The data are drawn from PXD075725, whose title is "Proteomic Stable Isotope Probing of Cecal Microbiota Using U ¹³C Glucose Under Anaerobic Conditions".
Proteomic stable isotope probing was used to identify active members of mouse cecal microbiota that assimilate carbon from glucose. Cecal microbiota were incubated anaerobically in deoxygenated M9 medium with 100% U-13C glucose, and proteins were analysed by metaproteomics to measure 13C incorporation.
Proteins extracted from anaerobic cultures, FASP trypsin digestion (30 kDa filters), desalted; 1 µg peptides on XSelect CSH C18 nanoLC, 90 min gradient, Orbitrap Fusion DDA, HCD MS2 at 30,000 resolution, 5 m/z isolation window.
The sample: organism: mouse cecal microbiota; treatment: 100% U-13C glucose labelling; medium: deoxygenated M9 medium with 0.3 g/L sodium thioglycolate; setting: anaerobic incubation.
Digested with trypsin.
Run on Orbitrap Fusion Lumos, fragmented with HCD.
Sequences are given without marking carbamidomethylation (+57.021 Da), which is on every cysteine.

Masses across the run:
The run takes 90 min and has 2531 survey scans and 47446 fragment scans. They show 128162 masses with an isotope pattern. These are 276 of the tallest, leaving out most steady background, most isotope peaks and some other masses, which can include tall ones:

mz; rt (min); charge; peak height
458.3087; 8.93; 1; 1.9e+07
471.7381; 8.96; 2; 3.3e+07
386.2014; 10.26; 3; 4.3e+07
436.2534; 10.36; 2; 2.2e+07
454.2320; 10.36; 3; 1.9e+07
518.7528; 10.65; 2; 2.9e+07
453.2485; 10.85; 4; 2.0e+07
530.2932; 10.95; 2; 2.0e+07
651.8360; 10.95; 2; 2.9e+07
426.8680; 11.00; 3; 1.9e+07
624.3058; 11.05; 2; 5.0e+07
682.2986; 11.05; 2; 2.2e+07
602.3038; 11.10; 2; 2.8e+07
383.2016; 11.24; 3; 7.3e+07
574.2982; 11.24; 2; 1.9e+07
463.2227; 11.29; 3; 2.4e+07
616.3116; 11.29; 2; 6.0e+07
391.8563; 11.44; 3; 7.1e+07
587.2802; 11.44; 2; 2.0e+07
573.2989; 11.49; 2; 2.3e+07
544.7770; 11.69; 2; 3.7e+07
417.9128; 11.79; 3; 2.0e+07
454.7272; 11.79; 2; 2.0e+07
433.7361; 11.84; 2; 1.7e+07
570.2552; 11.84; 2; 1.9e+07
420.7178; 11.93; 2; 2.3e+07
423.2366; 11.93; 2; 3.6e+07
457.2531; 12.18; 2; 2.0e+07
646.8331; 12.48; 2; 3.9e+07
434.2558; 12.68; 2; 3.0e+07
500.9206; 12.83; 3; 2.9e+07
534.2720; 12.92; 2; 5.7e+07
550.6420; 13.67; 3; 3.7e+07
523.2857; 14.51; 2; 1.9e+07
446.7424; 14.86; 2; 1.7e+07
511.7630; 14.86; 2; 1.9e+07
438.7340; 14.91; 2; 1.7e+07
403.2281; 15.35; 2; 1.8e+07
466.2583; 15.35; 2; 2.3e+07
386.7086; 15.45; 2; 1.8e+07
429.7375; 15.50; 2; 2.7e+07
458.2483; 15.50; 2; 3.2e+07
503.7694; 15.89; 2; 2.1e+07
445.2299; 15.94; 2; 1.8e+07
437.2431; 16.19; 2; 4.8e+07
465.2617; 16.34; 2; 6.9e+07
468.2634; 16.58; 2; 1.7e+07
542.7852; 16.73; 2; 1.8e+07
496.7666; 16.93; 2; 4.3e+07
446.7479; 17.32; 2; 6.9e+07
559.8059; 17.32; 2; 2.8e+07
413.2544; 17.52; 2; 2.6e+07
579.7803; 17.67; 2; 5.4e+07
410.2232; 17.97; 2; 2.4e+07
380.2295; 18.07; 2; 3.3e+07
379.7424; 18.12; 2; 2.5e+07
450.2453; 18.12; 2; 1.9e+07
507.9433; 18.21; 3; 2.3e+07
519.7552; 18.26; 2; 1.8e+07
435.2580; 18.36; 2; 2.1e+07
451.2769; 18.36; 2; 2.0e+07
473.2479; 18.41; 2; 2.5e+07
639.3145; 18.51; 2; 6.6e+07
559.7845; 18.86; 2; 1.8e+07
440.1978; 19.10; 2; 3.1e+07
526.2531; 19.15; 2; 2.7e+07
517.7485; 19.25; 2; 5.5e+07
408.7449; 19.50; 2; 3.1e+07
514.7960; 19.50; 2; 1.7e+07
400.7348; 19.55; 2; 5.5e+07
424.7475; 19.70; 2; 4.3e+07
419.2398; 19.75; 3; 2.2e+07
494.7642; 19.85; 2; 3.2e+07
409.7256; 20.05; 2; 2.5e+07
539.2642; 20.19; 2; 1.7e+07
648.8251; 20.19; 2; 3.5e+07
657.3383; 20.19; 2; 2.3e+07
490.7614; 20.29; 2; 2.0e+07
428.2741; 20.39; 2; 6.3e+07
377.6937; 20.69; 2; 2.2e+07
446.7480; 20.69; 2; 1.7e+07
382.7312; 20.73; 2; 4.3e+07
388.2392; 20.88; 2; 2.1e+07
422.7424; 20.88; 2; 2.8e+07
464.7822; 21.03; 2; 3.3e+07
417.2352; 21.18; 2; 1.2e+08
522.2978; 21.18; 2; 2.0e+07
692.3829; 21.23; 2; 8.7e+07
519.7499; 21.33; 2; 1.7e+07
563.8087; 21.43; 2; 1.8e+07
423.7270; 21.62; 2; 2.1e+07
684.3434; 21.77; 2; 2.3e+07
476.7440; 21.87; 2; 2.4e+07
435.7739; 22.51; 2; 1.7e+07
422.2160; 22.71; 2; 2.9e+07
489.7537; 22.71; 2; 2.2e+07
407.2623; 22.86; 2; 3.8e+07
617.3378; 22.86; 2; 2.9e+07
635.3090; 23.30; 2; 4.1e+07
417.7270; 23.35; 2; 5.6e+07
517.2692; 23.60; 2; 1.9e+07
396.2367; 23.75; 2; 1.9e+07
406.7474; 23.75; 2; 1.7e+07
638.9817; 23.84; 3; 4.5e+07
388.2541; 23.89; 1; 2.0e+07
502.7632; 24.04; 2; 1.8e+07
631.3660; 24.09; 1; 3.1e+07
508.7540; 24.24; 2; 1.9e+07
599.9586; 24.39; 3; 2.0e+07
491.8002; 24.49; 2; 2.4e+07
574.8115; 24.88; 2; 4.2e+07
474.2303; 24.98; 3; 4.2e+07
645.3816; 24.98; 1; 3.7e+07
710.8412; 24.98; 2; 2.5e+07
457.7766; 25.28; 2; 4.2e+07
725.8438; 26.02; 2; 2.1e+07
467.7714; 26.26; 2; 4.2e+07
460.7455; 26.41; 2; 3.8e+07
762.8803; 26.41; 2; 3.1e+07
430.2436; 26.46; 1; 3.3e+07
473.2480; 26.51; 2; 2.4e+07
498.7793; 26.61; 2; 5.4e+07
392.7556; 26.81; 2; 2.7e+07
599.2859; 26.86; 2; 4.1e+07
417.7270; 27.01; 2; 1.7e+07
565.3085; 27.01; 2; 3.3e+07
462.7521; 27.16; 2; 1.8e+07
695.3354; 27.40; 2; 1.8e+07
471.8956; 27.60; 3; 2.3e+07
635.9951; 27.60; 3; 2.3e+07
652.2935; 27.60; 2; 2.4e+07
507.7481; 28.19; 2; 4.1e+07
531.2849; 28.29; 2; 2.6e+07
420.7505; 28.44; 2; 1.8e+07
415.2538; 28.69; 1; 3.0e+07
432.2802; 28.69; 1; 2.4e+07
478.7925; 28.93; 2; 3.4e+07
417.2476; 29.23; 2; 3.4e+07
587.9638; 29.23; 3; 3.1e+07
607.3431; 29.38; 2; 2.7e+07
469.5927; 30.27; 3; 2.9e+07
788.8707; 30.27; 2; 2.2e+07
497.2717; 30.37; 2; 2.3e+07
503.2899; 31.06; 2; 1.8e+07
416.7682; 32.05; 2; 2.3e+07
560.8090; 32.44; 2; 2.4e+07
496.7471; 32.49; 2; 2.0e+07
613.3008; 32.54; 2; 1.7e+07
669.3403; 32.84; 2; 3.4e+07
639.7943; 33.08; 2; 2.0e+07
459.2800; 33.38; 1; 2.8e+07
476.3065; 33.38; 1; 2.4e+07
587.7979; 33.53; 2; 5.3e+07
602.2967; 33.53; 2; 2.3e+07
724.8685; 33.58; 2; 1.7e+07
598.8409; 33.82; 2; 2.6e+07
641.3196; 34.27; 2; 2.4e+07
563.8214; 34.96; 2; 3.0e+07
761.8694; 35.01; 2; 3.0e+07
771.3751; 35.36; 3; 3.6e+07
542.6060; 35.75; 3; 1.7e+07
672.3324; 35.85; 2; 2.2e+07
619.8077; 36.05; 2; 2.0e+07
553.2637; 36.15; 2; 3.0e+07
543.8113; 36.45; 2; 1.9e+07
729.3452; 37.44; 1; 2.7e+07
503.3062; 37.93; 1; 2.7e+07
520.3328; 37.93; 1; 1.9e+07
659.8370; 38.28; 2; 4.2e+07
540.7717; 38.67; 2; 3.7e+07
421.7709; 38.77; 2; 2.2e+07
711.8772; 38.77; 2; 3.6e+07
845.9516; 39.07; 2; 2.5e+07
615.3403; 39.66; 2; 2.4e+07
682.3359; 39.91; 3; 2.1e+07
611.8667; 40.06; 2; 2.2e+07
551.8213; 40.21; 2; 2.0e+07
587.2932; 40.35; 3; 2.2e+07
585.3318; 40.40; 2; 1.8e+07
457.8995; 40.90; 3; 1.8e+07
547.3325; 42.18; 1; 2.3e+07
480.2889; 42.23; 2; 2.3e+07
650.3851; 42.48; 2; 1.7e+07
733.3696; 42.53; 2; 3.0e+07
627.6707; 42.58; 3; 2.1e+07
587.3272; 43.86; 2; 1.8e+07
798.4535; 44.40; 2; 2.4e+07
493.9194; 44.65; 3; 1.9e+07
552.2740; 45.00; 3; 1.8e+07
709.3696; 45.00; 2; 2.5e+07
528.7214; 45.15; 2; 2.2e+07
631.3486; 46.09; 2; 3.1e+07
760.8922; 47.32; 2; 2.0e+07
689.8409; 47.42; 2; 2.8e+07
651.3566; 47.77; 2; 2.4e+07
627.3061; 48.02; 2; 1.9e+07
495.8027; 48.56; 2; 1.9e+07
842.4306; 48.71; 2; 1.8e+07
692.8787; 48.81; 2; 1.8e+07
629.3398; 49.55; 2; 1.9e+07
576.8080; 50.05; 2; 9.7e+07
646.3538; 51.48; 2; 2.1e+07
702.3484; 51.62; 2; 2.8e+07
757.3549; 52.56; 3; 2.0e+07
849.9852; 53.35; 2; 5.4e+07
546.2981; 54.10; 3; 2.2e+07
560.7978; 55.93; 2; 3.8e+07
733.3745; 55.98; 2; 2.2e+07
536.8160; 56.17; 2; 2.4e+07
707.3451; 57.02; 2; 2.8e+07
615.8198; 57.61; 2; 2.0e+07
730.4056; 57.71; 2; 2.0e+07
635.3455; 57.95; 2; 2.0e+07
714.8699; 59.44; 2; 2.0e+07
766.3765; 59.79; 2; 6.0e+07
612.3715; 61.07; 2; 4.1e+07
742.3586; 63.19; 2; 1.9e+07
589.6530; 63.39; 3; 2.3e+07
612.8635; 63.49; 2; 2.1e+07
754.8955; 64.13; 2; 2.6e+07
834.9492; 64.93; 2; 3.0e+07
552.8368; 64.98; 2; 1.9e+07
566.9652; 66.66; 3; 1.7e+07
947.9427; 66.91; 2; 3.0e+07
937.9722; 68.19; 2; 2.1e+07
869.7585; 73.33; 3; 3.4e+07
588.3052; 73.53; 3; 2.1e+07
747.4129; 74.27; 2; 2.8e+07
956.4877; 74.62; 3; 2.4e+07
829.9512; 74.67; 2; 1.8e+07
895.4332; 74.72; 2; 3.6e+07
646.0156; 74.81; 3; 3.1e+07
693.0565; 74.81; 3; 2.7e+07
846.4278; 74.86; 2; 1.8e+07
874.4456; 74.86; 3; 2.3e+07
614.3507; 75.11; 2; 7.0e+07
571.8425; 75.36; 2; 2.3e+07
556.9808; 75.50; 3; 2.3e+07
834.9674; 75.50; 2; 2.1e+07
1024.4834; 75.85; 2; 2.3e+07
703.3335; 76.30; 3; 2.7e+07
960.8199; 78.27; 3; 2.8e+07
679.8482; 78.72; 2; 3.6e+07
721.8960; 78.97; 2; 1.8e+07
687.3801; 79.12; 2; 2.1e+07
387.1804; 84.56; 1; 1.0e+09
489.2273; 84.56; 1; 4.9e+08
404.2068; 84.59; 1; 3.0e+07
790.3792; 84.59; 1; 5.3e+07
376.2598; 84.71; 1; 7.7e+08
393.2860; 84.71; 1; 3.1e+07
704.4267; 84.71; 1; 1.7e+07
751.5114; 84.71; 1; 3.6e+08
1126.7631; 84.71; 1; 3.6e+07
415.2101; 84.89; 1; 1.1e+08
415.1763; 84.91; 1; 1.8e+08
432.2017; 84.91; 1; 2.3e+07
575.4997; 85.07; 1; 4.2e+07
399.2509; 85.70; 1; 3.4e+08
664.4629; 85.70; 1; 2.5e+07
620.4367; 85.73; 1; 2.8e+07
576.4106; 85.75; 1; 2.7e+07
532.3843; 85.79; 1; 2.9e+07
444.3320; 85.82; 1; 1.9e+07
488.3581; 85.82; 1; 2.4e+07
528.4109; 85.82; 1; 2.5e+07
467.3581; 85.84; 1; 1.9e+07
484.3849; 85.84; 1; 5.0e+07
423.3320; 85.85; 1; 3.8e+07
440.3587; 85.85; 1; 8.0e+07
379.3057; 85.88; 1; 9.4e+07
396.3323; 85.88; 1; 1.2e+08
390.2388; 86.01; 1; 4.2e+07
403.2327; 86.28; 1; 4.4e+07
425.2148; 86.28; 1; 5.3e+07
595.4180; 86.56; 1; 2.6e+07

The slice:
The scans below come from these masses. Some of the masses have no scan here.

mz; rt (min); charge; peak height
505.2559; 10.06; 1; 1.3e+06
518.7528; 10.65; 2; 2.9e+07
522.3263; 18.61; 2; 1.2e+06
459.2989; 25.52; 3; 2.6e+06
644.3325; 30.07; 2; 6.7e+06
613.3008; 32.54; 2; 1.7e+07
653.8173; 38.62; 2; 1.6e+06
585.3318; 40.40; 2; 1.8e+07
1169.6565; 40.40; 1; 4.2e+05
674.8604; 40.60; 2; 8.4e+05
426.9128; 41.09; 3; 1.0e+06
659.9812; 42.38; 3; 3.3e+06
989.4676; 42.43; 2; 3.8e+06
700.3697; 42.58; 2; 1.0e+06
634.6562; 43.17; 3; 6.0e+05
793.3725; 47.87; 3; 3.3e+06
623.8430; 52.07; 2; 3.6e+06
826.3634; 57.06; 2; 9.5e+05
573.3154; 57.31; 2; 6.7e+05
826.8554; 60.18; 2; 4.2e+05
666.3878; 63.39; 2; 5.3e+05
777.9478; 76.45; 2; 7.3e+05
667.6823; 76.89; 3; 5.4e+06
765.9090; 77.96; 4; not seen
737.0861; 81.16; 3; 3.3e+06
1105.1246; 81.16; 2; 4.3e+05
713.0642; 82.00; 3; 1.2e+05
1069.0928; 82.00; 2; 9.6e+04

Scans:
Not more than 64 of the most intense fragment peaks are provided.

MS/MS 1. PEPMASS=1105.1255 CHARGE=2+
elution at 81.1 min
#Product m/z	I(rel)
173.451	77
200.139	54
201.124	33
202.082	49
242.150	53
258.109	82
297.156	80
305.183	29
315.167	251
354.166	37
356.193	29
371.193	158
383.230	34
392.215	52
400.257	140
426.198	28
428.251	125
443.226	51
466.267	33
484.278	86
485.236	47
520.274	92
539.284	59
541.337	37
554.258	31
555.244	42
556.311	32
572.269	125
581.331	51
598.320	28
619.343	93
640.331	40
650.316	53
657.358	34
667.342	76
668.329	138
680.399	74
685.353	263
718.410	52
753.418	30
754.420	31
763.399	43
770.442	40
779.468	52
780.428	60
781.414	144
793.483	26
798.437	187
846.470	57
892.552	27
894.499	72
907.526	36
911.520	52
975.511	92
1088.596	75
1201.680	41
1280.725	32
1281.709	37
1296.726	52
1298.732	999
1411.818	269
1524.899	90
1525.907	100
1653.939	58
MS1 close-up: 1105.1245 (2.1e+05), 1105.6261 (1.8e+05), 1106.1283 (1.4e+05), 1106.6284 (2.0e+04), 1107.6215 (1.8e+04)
Ranking:
  ISNIQEILPVLEQIVQSSAK [likely]
Peak assignments: 1298.732: y12+ | 1411.818: y13+ | 685.353: b6+ | 315.167: b3+ | 798.437: b7+ | 371.193: internal-IQE | 781.414: b7-NH3+ | 400.257: a4+ | 668.329: b6-NH3+ | 428.251: b4+ | 1525.907: y14+ isotope | 619.343: y6+ | 520.274: y5+ | 1524.899: y14+ | 484.278: internal-IQEI | 258.109: internal-QE | 297.156: b3-H2O+ | 667.342: b6-H2O+ | 680.399: internal-PVLEQI | 894.499: b8-NH3+ | 780.428: b7-H2O+ | 539.284: b5-NH3+ | 1653.939: y15+ | 200.139: y2-H2O+ | 242.150: internal-IQ | 911.520: b8+ | 392.215: y4+ | 443.226: internal-SNIQ | 202.082: internal-SN | 485.236: internal-NIQE | 1201.680: y11+ | 770.442: a7+ | 1281.709: y12-NH3+ | 657.358: a6+ | 201.124: b2+ | 556.311: b5+ | 1280.725: y12-H2O+ | 305.183: y3+ | 356.193: internal-NIQ

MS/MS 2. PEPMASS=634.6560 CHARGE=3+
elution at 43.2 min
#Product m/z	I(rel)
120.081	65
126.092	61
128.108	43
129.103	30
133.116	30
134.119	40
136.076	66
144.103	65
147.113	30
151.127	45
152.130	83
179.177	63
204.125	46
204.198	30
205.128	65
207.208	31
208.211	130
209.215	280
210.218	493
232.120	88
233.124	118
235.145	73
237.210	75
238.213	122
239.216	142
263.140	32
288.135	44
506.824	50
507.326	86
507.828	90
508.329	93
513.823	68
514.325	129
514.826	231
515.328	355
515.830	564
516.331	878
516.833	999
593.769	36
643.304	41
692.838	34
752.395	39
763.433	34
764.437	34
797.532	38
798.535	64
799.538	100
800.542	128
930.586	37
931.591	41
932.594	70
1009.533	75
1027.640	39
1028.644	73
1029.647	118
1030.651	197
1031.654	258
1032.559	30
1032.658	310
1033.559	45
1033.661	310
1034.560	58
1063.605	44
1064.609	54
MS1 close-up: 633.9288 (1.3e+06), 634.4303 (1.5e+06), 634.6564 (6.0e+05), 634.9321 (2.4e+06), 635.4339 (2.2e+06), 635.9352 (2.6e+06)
Ranking:
  FSALVVVGDSNGHVGAGMGK [probable]
Peak assignments: 232.120: y5++ | 120.081: immonium F | 288.135: b3-H2O+ | 643.304: y14++ | 593.769: y13++ | 692.838: y15++ | 147.113: y1+ | 129.103: y1-H2O+

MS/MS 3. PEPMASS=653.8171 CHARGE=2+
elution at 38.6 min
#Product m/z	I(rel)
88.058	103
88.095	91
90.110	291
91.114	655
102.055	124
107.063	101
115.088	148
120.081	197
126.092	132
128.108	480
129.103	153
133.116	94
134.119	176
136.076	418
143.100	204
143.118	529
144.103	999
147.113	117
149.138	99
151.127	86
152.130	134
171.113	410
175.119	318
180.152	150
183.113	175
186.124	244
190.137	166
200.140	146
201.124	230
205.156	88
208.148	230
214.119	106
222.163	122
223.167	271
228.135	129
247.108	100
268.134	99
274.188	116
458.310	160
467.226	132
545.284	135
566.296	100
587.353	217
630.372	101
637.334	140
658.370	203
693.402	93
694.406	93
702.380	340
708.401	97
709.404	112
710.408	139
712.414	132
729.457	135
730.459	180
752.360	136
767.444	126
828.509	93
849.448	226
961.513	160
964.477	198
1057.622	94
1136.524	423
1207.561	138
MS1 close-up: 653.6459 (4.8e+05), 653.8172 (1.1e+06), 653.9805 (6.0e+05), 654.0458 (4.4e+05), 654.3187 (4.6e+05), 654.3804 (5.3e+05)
Ranking:
  VAGDDFDEALVR [confident]
Peak assignments: 143.118: a2+ | 1136.524: y10+ | 171.113: b2+ | 702.380: y6+ | 175.119: y1+ | 849.448: y7+ | 587.353: y5+ | 964.477: y8+ | 120.081: immonium F | 458.310: y4+ | 200.140: a3+ | 1207.561: y11+ | 228.135: b3+ | 102.055: immonium E | 274.188: y2+

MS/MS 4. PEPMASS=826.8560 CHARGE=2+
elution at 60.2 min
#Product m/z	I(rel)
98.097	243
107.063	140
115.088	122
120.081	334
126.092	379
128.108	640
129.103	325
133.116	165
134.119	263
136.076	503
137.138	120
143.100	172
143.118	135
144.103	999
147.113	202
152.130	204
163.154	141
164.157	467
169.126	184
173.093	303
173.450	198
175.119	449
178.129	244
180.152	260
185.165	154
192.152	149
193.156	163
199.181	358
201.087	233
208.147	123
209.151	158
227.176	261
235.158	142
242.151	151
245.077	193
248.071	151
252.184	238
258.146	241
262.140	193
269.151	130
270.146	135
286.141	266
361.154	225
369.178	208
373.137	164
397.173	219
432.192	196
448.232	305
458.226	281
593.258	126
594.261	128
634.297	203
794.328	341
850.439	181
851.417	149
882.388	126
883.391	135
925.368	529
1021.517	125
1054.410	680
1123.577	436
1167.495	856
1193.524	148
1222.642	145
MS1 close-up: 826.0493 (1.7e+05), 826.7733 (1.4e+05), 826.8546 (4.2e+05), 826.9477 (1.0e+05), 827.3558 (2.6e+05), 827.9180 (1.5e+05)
Ranking:
  AEN[Deamidated]GILEMCADSWR [probable]
Peak assignments: 1167.495: y9+ | 1054.410: y8+ | 925.368: y7+ | 175.119: y1+ | 794.328: y6+ | 448.232: y3+ | 173.093: a2+ | 286.141: internal-N[Deamidated]GI | 201.087: b2+ | 634.297: y5+ | 373.137: b4+

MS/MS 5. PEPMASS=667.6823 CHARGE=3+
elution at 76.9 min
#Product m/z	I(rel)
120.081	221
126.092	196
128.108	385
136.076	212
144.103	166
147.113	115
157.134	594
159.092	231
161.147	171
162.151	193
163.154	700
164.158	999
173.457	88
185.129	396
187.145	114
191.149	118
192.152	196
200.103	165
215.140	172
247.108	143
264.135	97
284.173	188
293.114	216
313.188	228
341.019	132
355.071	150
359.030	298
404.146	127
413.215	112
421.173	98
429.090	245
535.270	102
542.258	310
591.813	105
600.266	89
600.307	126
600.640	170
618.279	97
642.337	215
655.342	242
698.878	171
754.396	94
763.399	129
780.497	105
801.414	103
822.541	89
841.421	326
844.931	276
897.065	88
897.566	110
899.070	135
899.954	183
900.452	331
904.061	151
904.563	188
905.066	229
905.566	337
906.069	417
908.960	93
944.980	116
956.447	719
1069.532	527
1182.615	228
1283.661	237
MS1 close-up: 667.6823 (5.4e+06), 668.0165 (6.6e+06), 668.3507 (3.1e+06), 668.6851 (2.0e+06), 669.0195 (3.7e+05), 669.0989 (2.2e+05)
Ranking:
  LAQYELTLLDWIEEHK [confident]
Peak assignments: 956.447: y7+ | 157.134: a2+ | 1069.532: y8+ | 185.129: b2+ | 900.452: y14-NH3++ | 841.421: y6+ | 542.258: y4+ | 844.931: y13++ | 655.342: y5+ | 1283.661: y10+ | 159.092: immonium W | 313.188: b3+ | 1182.615: y9+ | 293.114: internal-YE | 642.337: y10++ | 136.076: immonium Y | 284.173: y2+ | 899.954: y14-H2O++ | 215.140: internal-LT | 698.878: y11++ | 200.103: internal-AQ | 763.399: y12++ | 147.113: y1+ | 187.145: internal-LT-CO | 413.215: y3+ | 591.813: y9++ | 801.414: b7-H2O+ | 535.270: y8++ | 421.173: internal-QYE | 754.396: y12-H2O++ | 908.960: y14++

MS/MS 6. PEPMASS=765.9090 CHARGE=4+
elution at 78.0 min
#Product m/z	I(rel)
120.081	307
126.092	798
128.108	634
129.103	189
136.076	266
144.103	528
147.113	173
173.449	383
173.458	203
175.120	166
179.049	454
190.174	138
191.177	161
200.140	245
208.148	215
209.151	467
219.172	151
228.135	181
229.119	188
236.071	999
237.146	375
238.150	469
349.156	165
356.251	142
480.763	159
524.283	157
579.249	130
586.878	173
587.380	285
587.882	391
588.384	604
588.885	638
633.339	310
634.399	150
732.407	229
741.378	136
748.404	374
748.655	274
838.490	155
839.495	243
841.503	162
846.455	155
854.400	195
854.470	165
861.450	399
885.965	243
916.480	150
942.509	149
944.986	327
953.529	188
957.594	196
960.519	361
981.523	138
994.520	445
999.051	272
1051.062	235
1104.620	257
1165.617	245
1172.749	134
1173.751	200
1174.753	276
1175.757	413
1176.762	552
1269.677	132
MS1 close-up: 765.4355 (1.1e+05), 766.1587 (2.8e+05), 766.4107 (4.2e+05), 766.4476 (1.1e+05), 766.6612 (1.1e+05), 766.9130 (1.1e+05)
Ranking:
  APQNIDTNPIIIGHEFAGVIVEVGDKWK [probable]
Peak assignments: 994.520: b19++ | 861.450: y7+ | 960.519: y8+ | 944.986: b18++ | 633.339: y5+ | 120.081: immonium F | 999.051: y18++ | 885.965: y16++ | 1051.062: b20++ | 732.407: y6+ | 854.400: b8+ | 129.103: y1-H2O+ | 228.135: internal-AGV | 147.113: y1+ | 480.763: y8++ | 524.283: b5+ | 846.455: y23+++ | 916.480: b17++ | 942.509: y17++

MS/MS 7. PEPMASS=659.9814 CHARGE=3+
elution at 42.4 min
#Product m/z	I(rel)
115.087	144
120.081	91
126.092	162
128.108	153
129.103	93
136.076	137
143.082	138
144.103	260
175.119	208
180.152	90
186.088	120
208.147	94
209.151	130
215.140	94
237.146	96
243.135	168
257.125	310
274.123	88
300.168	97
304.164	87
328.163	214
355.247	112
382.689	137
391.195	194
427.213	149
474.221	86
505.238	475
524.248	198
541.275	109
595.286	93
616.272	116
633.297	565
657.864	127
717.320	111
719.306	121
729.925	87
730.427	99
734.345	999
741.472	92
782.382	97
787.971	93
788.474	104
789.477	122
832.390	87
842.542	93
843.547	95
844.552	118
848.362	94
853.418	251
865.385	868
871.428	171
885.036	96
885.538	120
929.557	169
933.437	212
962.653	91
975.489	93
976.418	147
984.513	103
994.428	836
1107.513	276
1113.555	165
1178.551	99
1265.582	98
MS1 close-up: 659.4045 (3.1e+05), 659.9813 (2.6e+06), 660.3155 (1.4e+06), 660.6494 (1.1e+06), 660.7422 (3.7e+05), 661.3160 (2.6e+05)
Ranking:
  AANAGGVATSALEMTQNSER [confident]
Peak assignments: 734.345: y6+ | 865.385: y7+ | 994.428: y8+ | 633.297: y5+ | 505.238: y4+ | 257.125: b3+ | 1107.513: y9+ | 853.418: b11-H2O+ | 328.163: b4+ | 175.119: y1+ | 524.248: b7-NH3+ | 391.195: y3+ | 871.428: b11+ | 243.135: internal-LE | 1113.555: b13+ | 976.418: y8-H2O+ | 115.087: a2+ | 143.082: b2+ | 186.088: internal-AN | 616.272: y5-NH3+ | 717.320: y6-NH3+ | 541.275: b7+ | 984.513: b12+ | 1178.551: y10+ | 1265.582: y11+ | 300.168: a4+ | 782.382: b10-H2O+ | 848.362: y7-NH3+ | 215.140: internal-LE-CO | 595.286: b8-NH3+ | 304.164: y2+

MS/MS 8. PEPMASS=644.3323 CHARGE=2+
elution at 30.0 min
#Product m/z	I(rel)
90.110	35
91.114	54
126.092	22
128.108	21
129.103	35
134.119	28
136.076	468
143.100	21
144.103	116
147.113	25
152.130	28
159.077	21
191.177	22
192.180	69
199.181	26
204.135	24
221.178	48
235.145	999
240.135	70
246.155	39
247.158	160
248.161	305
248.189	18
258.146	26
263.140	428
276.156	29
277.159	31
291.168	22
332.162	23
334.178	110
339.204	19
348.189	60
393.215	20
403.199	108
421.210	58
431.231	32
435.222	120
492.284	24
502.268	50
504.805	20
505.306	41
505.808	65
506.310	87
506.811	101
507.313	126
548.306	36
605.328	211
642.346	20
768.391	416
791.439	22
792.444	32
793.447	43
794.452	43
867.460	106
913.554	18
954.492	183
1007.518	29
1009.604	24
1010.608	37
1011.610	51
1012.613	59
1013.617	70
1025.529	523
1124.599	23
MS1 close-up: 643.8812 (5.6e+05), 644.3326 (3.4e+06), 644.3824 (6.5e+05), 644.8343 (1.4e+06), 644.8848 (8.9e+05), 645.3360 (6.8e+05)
Ranking:
  YVASVYGLSGSGK [confident]
Peak assignments: 235.145: a2+ | 1025.529: y11+ | 136.076: immonium Y | 263.140: b2+ | 768.391: y8+ | 605.328: y7+ | 954.492: y10+ | 435.222: y5+ | 334.178: b3+ | 403.199: b4-H2O+ | 867.460: y9+ | 240.135: internal-VAS-H2O | 348.189: y4+ | 421.210: b4+ | 502.268: b5-H2O+ | 548.306: y6+ | 129.103: y1-H2O+ | 1007.518: y11-H2O+ | 258.146: internal-VAS | 147.113: y1+ | 204.135: y2+ | 1124.599: y12+ | 291.168: y3+ | 159.077: internal-AS | 393.215: a4+

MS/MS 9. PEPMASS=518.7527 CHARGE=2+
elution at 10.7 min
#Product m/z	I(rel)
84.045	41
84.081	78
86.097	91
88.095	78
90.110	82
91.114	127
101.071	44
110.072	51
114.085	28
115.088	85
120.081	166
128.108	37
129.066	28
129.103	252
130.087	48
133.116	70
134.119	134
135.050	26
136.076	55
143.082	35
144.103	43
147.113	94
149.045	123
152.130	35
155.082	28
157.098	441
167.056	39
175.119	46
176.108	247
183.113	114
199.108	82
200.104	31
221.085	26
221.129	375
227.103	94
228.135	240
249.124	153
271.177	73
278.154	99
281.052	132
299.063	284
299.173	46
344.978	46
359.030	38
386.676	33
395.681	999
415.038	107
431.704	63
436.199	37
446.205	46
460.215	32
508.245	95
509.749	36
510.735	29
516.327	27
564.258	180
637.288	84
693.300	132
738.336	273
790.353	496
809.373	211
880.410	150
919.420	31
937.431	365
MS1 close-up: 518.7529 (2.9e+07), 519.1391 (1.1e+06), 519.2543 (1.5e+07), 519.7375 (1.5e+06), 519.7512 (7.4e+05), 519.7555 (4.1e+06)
Ranking:
  VGAATETEMK [confident]
Peak assignments: 157.098: b2+ | 937.431: y9+ | 738.336: y6+ | 129.103: a2+ | 228.135: b3+ | 809.373: y7+ | 880.410: y8+ | 278.154: y2+ | 508.245: y4+ | 147.113: y1+ | 637.288: y5+ | 84.081: immonium K-NH3 | 271.177: a4+ | 431.704: y8-H2O++ | 130.087: y1-NH3+ | 299.173: b4+ | 84.045: immonium E-H2O | 509.749: precursor-H2O++ | 460.215: y9-H2O++ | 200.104: internal-GAA | 919.420: y9-H2O+

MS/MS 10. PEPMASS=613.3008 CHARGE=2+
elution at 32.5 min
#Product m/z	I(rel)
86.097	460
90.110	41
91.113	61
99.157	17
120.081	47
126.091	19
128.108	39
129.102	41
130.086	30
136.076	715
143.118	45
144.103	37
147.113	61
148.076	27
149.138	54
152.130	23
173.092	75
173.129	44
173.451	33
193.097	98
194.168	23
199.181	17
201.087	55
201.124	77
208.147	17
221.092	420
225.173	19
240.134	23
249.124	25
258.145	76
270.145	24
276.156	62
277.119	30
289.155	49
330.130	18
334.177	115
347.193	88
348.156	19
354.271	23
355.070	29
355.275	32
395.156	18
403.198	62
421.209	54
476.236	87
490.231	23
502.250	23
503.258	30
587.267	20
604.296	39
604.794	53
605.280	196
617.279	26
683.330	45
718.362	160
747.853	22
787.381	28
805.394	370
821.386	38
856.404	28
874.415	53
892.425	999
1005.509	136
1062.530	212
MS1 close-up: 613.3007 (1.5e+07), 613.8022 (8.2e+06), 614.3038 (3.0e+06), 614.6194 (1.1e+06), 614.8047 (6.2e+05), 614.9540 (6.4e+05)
Ranking:
  YGISSIEEAEK [confident]
Peak assignments: 892.425: y8+ | 136.076: immonium Y | 86.097: immonium L/I | 221.092: b2+ | 805.394: y7+ | 1062.530: y10+ | 605.280: y5+ | 718.362: y6+ | 1005.509: y9+ | 334.177: b3+ | 193.097: a2+ | 347.193: y3+ | 476.236: y4+ | 201.124: internal-IS | 258.145: y2-H2O+ | 173.092: internal-EA-CO | 403.198: y7++ | 276.156: y2+ | 147.113: y1+ | 201.087: internal-EA | 421.209: b4+ | 874.415: y8-H2O+ | 604.794: precursor-NH3++ | 173.129: internal-IS-CO | 129.102: y1-H2O+ | 604.296: precursor-H2O++ | 503.258: y9++ | 130.086: y1-NH3+ | 787.381: y7-H2O+ | 490.231: b5-H2O+ | 587.267: y5-H2O+ | 330.130: internal-EEA

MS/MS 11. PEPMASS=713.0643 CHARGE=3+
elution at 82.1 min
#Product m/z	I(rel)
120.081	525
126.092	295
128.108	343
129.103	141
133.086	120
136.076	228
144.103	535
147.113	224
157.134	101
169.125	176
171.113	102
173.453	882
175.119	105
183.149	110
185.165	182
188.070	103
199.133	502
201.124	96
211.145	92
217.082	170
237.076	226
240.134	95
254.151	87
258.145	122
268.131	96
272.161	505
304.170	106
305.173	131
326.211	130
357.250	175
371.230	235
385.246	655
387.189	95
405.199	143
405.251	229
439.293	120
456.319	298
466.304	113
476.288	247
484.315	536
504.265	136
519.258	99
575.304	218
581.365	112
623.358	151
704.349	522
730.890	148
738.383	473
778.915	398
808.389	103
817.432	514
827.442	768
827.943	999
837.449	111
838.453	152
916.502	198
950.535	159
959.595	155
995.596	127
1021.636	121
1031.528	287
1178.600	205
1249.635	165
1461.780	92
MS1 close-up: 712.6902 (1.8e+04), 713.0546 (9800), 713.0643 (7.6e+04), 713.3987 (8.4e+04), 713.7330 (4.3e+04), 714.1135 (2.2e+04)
Ranking:
  TGLLVPPPLAFDVLEAVEEK [confident]
Peak assignments: 827.943: y15++ isotope | 827.442: y15++ | 385.246: b4+ | 484.315: b5+ | 120.081: immonium F | 704.349: y6+ | 817.432: y7+ | 272.161: b3+ | 778.915: y14++ | 456.319: a5+ | 1031.528: y9+ | 476.288: internal-PPPLA | 405.251: internal-PPPL | 147.113: y1+ | 575.304: y5+ | 1178.600: y10+ | 916.502: y8+ | 357.250: a4+ | 1249.635: y11+ | 959.595: b10+ | 623.358: internal-PPPLAF | 405.199: y3+ | 129.103: y1-H2O+ | 504.265: y4+ | 258.145: y2-H2O+ | 466.304: b5-H2O+ | 581.365: b6+ | 183.149: internal-PL-CO | 171.113: internal-GL | 387.189: y3-H2O+ | 211.145: internal-PL | 254.151: b3-H2O+

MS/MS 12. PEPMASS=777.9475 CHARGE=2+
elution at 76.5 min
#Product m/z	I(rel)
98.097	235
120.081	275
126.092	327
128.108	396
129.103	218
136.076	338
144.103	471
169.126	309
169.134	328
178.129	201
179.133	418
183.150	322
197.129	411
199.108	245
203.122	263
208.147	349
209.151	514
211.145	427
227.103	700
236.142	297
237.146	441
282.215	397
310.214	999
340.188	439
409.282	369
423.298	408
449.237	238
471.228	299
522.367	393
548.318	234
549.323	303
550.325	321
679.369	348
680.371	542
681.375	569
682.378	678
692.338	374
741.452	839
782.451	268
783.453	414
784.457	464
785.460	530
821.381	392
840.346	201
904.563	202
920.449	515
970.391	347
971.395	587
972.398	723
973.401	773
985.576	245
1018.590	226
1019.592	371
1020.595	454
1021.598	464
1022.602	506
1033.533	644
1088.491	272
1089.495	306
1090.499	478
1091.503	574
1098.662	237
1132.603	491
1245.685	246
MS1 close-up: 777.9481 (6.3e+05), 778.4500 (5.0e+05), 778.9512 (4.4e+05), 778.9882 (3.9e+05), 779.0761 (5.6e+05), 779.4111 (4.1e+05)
Ranking:
  LPVLVLVEGWGTSGK [confident]
Peak assignments: 310.214: b3+ | 1033.533: y10+ | 920.449: y9+ | 1132.603: y11+ | 211.145: b2+ | 423.298: b4+ | 282.215: a3+ | 522.367: b5+ | 821.381: y8+ | 692.338: y7+ | 409.282: internal-PVLV | 183.150: a2+ | 1245.685: y12+ | 449.237: y5+ | 129.103: y1-H2O+

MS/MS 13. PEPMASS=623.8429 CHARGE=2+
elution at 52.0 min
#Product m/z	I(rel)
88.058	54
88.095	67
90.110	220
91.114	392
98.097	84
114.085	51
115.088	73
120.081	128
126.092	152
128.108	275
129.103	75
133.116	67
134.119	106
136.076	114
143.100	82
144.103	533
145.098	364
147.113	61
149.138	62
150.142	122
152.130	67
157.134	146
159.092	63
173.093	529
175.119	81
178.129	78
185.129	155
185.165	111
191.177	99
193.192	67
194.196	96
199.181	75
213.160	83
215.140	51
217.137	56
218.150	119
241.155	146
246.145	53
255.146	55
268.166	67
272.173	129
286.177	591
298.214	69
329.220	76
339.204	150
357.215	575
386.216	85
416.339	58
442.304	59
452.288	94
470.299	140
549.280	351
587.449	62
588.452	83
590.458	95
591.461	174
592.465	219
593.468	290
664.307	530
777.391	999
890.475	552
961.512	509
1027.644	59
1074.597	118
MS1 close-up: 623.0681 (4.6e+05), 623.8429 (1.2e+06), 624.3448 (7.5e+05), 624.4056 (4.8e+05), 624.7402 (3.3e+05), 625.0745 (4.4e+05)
Ranking:
  TALAILDYNPR [confident]
Peak assignments: 777.391: y6+ | 286.177: b3+ | 357.215: b4+ | 890.475: y7+ | 664.307: y5+ | 173.093: b2+ | 961.512: y8+ | 145.098: a2+ | 549.280: y4+ | 185.129: internal-AL | 339.204: b4-H2O+ | 157.134: internal-AL-CO | 470.299: b5+ | 272.173: y2+ | 1074.597: y9+ | 136.076: immonium Y | 452.288: b5-H2O+ | 386.216: y3+ | 175.119: y1+ | 329.220: a4+ | 298.214: internal-LAI | 268.166: b3-H2O+ | 442.304: a5+ | 255.146: y2-NH3+

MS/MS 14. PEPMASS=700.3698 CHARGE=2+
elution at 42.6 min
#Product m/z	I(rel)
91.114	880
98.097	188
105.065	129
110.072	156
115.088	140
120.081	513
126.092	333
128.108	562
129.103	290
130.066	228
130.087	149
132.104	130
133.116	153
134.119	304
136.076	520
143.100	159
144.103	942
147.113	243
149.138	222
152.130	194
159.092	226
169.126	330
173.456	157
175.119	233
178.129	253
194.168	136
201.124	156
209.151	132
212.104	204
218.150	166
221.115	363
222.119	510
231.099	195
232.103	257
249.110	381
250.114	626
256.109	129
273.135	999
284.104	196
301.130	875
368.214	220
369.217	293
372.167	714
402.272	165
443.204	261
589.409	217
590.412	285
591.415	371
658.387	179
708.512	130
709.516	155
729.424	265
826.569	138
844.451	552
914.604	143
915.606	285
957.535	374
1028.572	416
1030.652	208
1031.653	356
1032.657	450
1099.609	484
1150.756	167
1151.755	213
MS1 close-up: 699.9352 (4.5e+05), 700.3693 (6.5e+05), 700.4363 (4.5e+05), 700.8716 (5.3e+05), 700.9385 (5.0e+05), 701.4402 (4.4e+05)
Ranking:
  NWAAIDAGAQGVVK [confident]
Peak assignments: 273.135: a2+ | 301.130: b2+ | 372.167: b3+ | 844.451: y9+ | 1099.609: y12+ | 1028.572: y11+ | 957.535: y10+ | 129.103: y1-H2O+ | 729.424: y8+ | 443.204: b4+ | 147.113: y1+ | 159.092: immonium W | 284.104: b2-NH3+ | 658.387: y7+ | 402.272: y4+ | 130.087: y1-NH3+

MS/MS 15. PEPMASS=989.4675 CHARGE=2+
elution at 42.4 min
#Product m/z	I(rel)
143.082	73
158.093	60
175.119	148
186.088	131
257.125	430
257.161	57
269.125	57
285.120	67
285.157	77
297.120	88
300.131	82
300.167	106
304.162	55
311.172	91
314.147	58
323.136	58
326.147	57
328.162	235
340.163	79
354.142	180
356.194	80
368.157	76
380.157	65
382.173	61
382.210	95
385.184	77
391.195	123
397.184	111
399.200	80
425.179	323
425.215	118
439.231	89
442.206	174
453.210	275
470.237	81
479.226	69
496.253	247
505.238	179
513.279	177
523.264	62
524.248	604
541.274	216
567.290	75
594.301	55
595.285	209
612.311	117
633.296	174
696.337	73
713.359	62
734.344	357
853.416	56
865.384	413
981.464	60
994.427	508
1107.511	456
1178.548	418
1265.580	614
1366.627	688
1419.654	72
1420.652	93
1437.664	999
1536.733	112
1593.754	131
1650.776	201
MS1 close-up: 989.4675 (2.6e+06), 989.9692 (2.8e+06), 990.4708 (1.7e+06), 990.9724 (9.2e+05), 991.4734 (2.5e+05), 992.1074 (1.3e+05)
Same neutral mass as scan 7, at another charge and at about the same time. Shared peaks include that scan's y4+, y5+, y6+, y7+, y8+, y9+, y10+ and y11+.
Ranking:
  AANAGGVATSALEMTQNSER [confident]
Peak assignments: 1437.664: y13+ | 1366.627: y12+ | 1265.580: y11+ | 524.248: b7-NH3+ | 994.427: y8+ | 1107.511: y9+ | 257.125: b3+ | 1178.548: y10+ | 865.384: y7+ | 734.344: y6+ | 425.179: b6-NH3+ | 328.162: b4+ | 541.274: b7+ | 595.285: b8-NH3+ | 1650.776: y16+ | 505.238: y4+ | 513.279: a7+ | 633.296: y5+ | 442.206: b6+ | 175.119: y1+ | 186.088: internal-AN | 1593.754: y15+ | 391.195: y3+ | 612.311: b8+ | 1536.733: y14+ | 300.167: a4+ | 1420.652: y13-NH3+ | 300.131: internal-NAGG | 385.184: b5+ | 285.157: internal-AGGV | 368.157: b5-NH3+ | 696.337: b9-NH3+ | 143.082: b2+ | 1419.654: y13-H2O+ | 523.264: b7-H2O+ | 713.359: b9+ | 158.093: y1-NH3+ | 314.147: internal-ANAG | 853.416: b11-H2O+ | 594.301: b8-H2O+ | 304.162: y2+

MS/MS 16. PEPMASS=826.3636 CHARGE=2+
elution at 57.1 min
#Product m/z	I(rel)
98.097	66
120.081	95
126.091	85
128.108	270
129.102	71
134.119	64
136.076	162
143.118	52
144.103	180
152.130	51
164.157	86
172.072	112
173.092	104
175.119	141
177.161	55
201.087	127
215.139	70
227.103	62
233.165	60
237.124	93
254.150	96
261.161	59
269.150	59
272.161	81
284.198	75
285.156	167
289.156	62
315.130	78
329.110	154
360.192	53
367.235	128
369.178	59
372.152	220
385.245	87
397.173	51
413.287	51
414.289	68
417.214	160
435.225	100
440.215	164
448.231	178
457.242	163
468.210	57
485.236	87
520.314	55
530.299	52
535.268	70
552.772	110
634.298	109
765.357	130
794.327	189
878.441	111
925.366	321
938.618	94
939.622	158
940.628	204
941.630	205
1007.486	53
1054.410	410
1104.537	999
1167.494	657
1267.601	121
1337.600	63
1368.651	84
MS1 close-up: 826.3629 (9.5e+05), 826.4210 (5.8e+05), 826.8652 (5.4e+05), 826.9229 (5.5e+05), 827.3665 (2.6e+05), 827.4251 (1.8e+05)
Relative to scan 4, the neutral mass is about 0.98 Da lighter. Recurring here: scan 4's b2+, y1+, y3+, y5+, y6+, y7+, y8+ and y9+. Moved by the same mass: scan 4's b4+ to 372.152.
Ranking:
  AENGILEMCADSWR [confident]
Peak assignments: 1167.494: y9+ | 1054.410: y8+ | 925.366: y7+ | 372.152: b4+ | 794.327: y6+ | 448.231: y3+ | 285.156: internal-NGI | 457.242: a5+ | 175.119: y1+ | 201.087: b2+ | 634.298: y5+ | 173.092: a2+ | 485.236: b5+ | 315.130: b3+ | 284.198: internal-GIL | 1337.600: y11+ | 468.210: b5-NH3+

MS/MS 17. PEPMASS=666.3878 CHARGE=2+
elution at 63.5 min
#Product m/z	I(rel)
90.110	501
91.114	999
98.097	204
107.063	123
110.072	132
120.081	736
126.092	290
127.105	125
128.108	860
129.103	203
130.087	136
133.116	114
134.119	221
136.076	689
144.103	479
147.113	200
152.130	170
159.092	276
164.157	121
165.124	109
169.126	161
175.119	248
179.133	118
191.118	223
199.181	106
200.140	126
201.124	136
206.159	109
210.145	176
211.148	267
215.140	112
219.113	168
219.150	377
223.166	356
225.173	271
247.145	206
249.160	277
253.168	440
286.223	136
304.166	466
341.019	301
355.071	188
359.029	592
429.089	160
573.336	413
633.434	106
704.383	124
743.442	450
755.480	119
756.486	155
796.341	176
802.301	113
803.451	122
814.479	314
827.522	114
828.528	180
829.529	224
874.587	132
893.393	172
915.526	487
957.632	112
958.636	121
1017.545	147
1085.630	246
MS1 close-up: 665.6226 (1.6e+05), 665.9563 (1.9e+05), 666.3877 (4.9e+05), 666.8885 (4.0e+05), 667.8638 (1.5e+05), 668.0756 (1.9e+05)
Ranking:
  VFGLTAGLPSTLR [confident]
Peak assignments: 120.081: immonium F | 915.526: y9+ | 304.166: b3+ | 743.442: y7+ | 573.336: y5+ | 219.150: a2+ | 814.479: y8+ | 175.119: y1+ | 1085.630: y11+ | 247.145: b2+

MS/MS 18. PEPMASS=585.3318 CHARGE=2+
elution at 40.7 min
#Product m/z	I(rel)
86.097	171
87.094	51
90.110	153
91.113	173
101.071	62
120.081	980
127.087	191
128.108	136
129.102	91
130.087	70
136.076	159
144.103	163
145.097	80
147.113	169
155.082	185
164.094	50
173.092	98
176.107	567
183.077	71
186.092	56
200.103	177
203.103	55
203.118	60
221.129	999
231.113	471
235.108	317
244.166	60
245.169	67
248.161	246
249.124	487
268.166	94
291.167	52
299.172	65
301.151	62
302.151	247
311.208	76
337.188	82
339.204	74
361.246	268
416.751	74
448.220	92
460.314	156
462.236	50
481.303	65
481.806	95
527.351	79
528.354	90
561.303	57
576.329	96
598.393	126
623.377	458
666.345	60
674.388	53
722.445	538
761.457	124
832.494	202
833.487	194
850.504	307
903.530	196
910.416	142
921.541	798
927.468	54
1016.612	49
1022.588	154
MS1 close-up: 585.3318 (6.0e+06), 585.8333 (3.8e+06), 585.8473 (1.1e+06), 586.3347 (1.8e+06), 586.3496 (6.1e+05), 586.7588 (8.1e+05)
Ranking:
  FTAQVYVLTK [confident]
Peak assignments: 221.129: a2+ | 120.081: immonium F | 921.541: y8+ | 722.445: y6+ | 249.124: b2+ | 231.113: b2-H2O+ | 623.377: y5+ | 850.504: y7+ | 361.246: y3+ | 302.151: b3-H2O+ | 248.161: y2+ | 832.494: y7-H2O+ | 903.530: y8-H2O+ | 200.103: internal-AQ | 86.097: immonium L/I | 147.113: y1+ | 136.076: immonium Y | 460.314: y4+ | 1022.588: y9+ | 173.092: internal-TA | 576.329: precursor-H2O++ | 448.220: b4+ | 129.102: y1-H2O+ | 145.097: internal-TA-CO | 416.751: y7-H2O++ | 130.087: y1-NH3+ | 299.172: internal-AQV | 101.071: immonium Q | 301.151: internal-TAQ | 462.236: internal-AQVY
Apparently also in the isolation window: GPLAAYPVVGVK, charge 2, m/z 585.85; its peaks: 155.082: b2+ | 268.166: b3+ | 339.204: b4+ | 598.393: y6+ | 761.457: y7+ | 1016.612: y10+

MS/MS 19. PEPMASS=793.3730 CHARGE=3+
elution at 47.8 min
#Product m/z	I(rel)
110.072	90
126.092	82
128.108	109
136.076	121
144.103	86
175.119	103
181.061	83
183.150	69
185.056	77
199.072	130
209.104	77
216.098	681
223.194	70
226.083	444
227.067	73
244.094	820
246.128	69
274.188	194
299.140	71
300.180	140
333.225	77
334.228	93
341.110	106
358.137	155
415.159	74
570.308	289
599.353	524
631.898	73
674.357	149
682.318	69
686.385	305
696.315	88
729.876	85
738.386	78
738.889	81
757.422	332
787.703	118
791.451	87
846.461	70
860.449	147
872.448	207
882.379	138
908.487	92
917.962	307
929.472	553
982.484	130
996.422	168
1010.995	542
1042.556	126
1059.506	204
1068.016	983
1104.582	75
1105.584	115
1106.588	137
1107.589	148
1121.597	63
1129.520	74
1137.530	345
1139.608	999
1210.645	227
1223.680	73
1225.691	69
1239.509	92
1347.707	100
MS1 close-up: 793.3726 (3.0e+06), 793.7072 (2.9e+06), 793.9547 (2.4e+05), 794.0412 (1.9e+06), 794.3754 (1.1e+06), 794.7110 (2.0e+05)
Ranking:
  NENGEDMLQHAPLGDASPVEVR [confident]
Peak assignments: 1139.608: y11+ | 1068.016: y20++ | 244.094: b2+ | 216.098: a2+ | 929.472: y9+ | 1010.995: y19++ | 599.353: y5+ | 226.083: b2-H2O+ | 757.422: y7+ | 917.962: y17++ | 686.385: y6+ | 570.308: y11++ | 1210.645: y12+ | 872.448: y8+ | 1059.506: y20-NH3++ | 274.188: y2+ | 358.137: b3+ | 674.357: y13++ | 860.449: y16++ | 300.180: y5++ | 982.484: y18++ | 1042.556: y10+ | 787.703: precursor-NH3+++ | 341.110: b3-NH3+ | 175.119: y1+ | 1347.707: y13+ | 1239.509: b11+ | 110.072: immonium H | 729.876: y14-NH3++ | 738.889: y14++ isotope | 738.386: y14++ | 209.104: internal-HA | 415.159: b4+ | 227.067: b2-NH3+ | 1121.597: y11-H2O+

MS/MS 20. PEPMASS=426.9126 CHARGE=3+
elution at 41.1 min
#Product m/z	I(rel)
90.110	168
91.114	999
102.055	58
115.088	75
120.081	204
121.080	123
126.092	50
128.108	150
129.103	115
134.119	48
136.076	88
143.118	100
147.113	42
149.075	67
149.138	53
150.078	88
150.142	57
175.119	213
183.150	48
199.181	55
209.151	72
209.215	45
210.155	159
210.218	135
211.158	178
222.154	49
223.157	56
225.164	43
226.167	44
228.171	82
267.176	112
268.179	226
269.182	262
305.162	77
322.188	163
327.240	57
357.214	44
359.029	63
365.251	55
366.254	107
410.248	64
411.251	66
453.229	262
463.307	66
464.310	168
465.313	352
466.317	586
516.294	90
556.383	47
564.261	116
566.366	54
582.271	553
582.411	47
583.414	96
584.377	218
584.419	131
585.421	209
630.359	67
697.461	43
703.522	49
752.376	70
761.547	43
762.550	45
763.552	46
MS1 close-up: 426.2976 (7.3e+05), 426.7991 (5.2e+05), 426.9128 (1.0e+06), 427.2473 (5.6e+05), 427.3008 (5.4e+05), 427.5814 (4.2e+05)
Ranking:
  KVVVTGIEMFR [confident]
Peak assignments: 582.271: y4+ | 453.229: y3+ | 584.377: b6+ | 175.119: y1+ | 120.081: immonium F | 322.188: y2+ | 564.261: y4-H2O+ | 228.171: b2+ | 305.162: y2-NH3+ | 752.376: y6+ | 102.055: immonium E | 327.240: b3+ | 566.366: b6-H2O+ | 556.383: a6+ | 357.214: internal-VVTG | 697.461: b7+

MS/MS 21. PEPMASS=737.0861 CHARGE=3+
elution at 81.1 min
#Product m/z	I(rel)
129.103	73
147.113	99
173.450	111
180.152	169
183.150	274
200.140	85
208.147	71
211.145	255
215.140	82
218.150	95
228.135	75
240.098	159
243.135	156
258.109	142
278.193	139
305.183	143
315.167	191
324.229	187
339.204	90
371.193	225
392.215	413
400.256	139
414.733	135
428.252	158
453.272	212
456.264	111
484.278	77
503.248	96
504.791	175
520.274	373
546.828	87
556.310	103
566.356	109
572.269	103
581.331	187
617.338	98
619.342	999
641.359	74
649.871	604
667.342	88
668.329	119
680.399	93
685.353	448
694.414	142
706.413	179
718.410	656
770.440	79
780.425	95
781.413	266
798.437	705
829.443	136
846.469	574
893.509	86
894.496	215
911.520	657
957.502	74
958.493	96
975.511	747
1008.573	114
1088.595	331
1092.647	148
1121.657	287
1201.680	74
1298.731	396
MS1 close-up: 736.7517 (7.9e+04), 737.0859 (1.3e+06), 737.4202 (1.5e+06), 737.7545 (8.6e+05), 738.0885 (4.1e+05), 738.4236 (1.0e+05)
Ranking:
  ISNIQEILPVLEQIVQSSAK [likely]
Peak assignments: 619.342: y6+ | 798.437: b7+ | 911.520: b8+ | 649.871: y12++ | 685.353: b6+ | 392.215: y4+ | 1298.731: y12+ | 520.274: y5+ | 183.150: internal-LP-CO | 781.413: b7-NH3+ | 211.145: internal-LP | 371.193: internal-IQE | 894.496: b8-NH3+ | 453.272: internal-EILP | 315.167: b3+ | 324.229: internal-ILP | 706.413: y13++ | 240.098: internal-QE-H2O | 428.252: b4+ | 243.135: internal-EI | 305.183: y3+ | 258.109: internal-QE | 400.256: a4+ | 668.329: b6-NH3+ | 1008.573: b9+ | 556.310: b5+ | 147.113: y1+ | 503.248: y5-NH3+ | 780.425: b7-H2O+ | 218.150: y2+ | 680.399: internal-PVLEQI | 667.342: b6-H2O+ | 893.509: b8-H2O+ | 200.140: y2-H2O+ | 215.140: internal-EI-CO | 770.440: a7+ | 484.278: internal-IQEI | 228.135: internal-NI | 1201.680: y11+ | 641.359: y12-NH3++ | 129.103: y1-H2O+

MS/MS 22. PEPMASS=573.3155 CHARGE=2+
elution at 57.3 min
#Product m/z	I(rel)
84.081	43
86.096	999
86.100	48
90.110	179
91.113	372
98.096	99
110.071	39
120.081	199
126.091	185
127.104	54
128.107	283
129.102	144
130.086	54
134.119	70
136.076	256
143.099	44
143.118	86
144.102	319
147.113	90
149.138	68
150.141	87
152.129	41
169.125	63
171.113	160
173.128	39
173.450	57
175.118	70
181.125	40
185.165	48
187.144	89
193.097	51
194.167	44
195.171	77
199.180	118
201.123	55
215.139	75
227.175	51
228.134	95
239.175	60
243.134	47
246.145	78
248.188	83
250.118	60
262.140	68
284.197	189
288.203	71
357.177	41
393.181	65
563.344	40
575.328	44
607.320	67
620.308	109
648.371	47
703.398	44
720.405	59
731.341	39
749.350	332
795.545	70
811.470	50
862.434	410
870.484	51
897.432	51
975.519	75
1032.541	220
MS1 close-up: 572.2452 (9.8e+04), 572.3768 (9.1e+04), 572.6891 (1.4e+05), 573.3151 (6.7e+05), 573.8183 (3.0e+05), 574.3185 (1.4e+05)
Ranking:
  IGIIENLMDK [confident]
Peak assignments: 86.096: immonium L/I | 862.434: y7+ | 749.350: y6+ | 1032.541: y9+ | 284.197: b3+ | 171.113: b2+ | 129.102: y1-H2O+ | 620.308: y5+ | 147.113: y1+ | 143.118: a2+ | 975.519: y8+ | 262.140: y2+ | 393.181: y3+ | 130.086: y1-NH3+ | 84.081: immonium K-NH3 | 357.177: internal-IEN | 731.341: y6-H2O+

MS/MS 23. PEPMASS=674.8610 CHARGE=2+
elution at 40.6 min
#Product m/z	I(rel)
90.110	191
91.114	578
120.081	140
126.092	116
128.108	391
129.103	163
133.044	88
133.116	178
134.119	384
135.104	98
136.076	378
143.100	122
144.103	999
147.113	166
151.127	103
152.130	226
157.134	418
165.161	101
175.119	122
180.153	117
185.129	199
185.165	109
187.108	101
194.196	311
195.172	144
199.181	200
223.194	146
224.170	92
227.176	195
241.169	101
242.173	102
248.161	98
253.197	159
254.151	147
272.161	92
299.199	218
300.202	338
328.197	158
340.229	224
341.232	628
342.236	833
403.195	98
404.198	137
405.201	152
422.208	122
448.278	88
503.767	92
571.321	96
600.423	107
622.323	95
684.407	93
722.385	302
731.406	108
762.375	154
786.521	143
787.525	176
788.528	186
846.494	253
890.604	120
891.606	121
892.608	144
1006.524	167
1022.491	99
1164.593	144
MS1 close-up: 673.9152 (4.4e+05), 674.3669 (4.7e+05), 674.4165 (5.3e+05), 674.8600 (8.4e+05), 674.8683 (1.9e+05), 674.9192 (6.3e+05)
Ranking:
  ALSACGIEVTSIK [probable]
Peak assignments: 157.134: a2+ | 846.494: y8+ | 185.129: b2+ | 1006.524: y9+ | 147.113: y1+ | 129.103: y1-H2O+ | 254.151: b3-H2O+ | 1164.593: y11+ | 272.161: b3+ | 503.767: y9++ | 448.278: y4+ | 133.044: immonium C(cam)

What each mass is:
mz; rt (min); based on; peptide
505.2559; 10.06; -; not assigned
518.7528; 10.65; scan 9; VGAATETEMK
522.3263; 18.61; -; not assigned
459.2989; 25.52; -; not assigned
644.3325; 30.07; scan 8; YVASVYGLSGSGK
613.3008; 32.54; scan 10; YGISSIEEAEK
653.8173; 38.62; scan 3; VAGDDFDEALVR
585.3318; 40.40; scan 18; FTAQVYVLTK
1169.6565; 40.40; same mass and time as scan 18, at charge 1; FTAQVYVLTK
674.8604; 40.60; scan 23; ALSACGIEVTSIK
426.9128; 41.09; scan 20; KVVVTGIEMFR
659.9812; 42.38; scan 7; AANAGGVATSALEMTQNSER
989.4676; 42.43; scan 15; AANAGGVATSALEMTQNSER
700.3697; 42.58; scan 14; NWAAIDAGAQGVVK
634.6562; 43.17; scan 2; FSALVVVGDSNGHVGAGMGK
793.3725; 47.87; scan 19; NENGEDMLQHAPLGDASPVEVR
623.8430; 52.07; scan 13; TALAILDYNPR
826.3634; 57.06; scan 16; AENGILEMCADSWR
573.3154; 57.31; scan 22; IGIIENLMDK
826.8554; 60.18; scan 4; AEN[Deamidated]GILEMCADSWR
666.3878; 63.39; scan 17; VFGLTAGLPSTLR
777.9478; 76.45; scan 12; LPVLVLVEGWGTSGK
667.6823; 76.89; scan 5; LAQYELTLLDWIEEHK
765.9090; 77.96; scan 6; APQNIDTNPIIIGHEFAGVIVEVGDKWK
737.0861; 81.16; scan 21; ISNIQEILPVLEQIVQSSAK (uncertain)
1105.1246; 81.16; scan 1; ISNIQEILPVLEQIVQSSAK (uncertain)
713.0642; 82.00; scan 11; TGLLVPPPLAFDVLEAVEEK
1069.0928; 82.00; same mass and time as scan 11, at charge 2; TGLLVPPPLAFDVLEAVEEK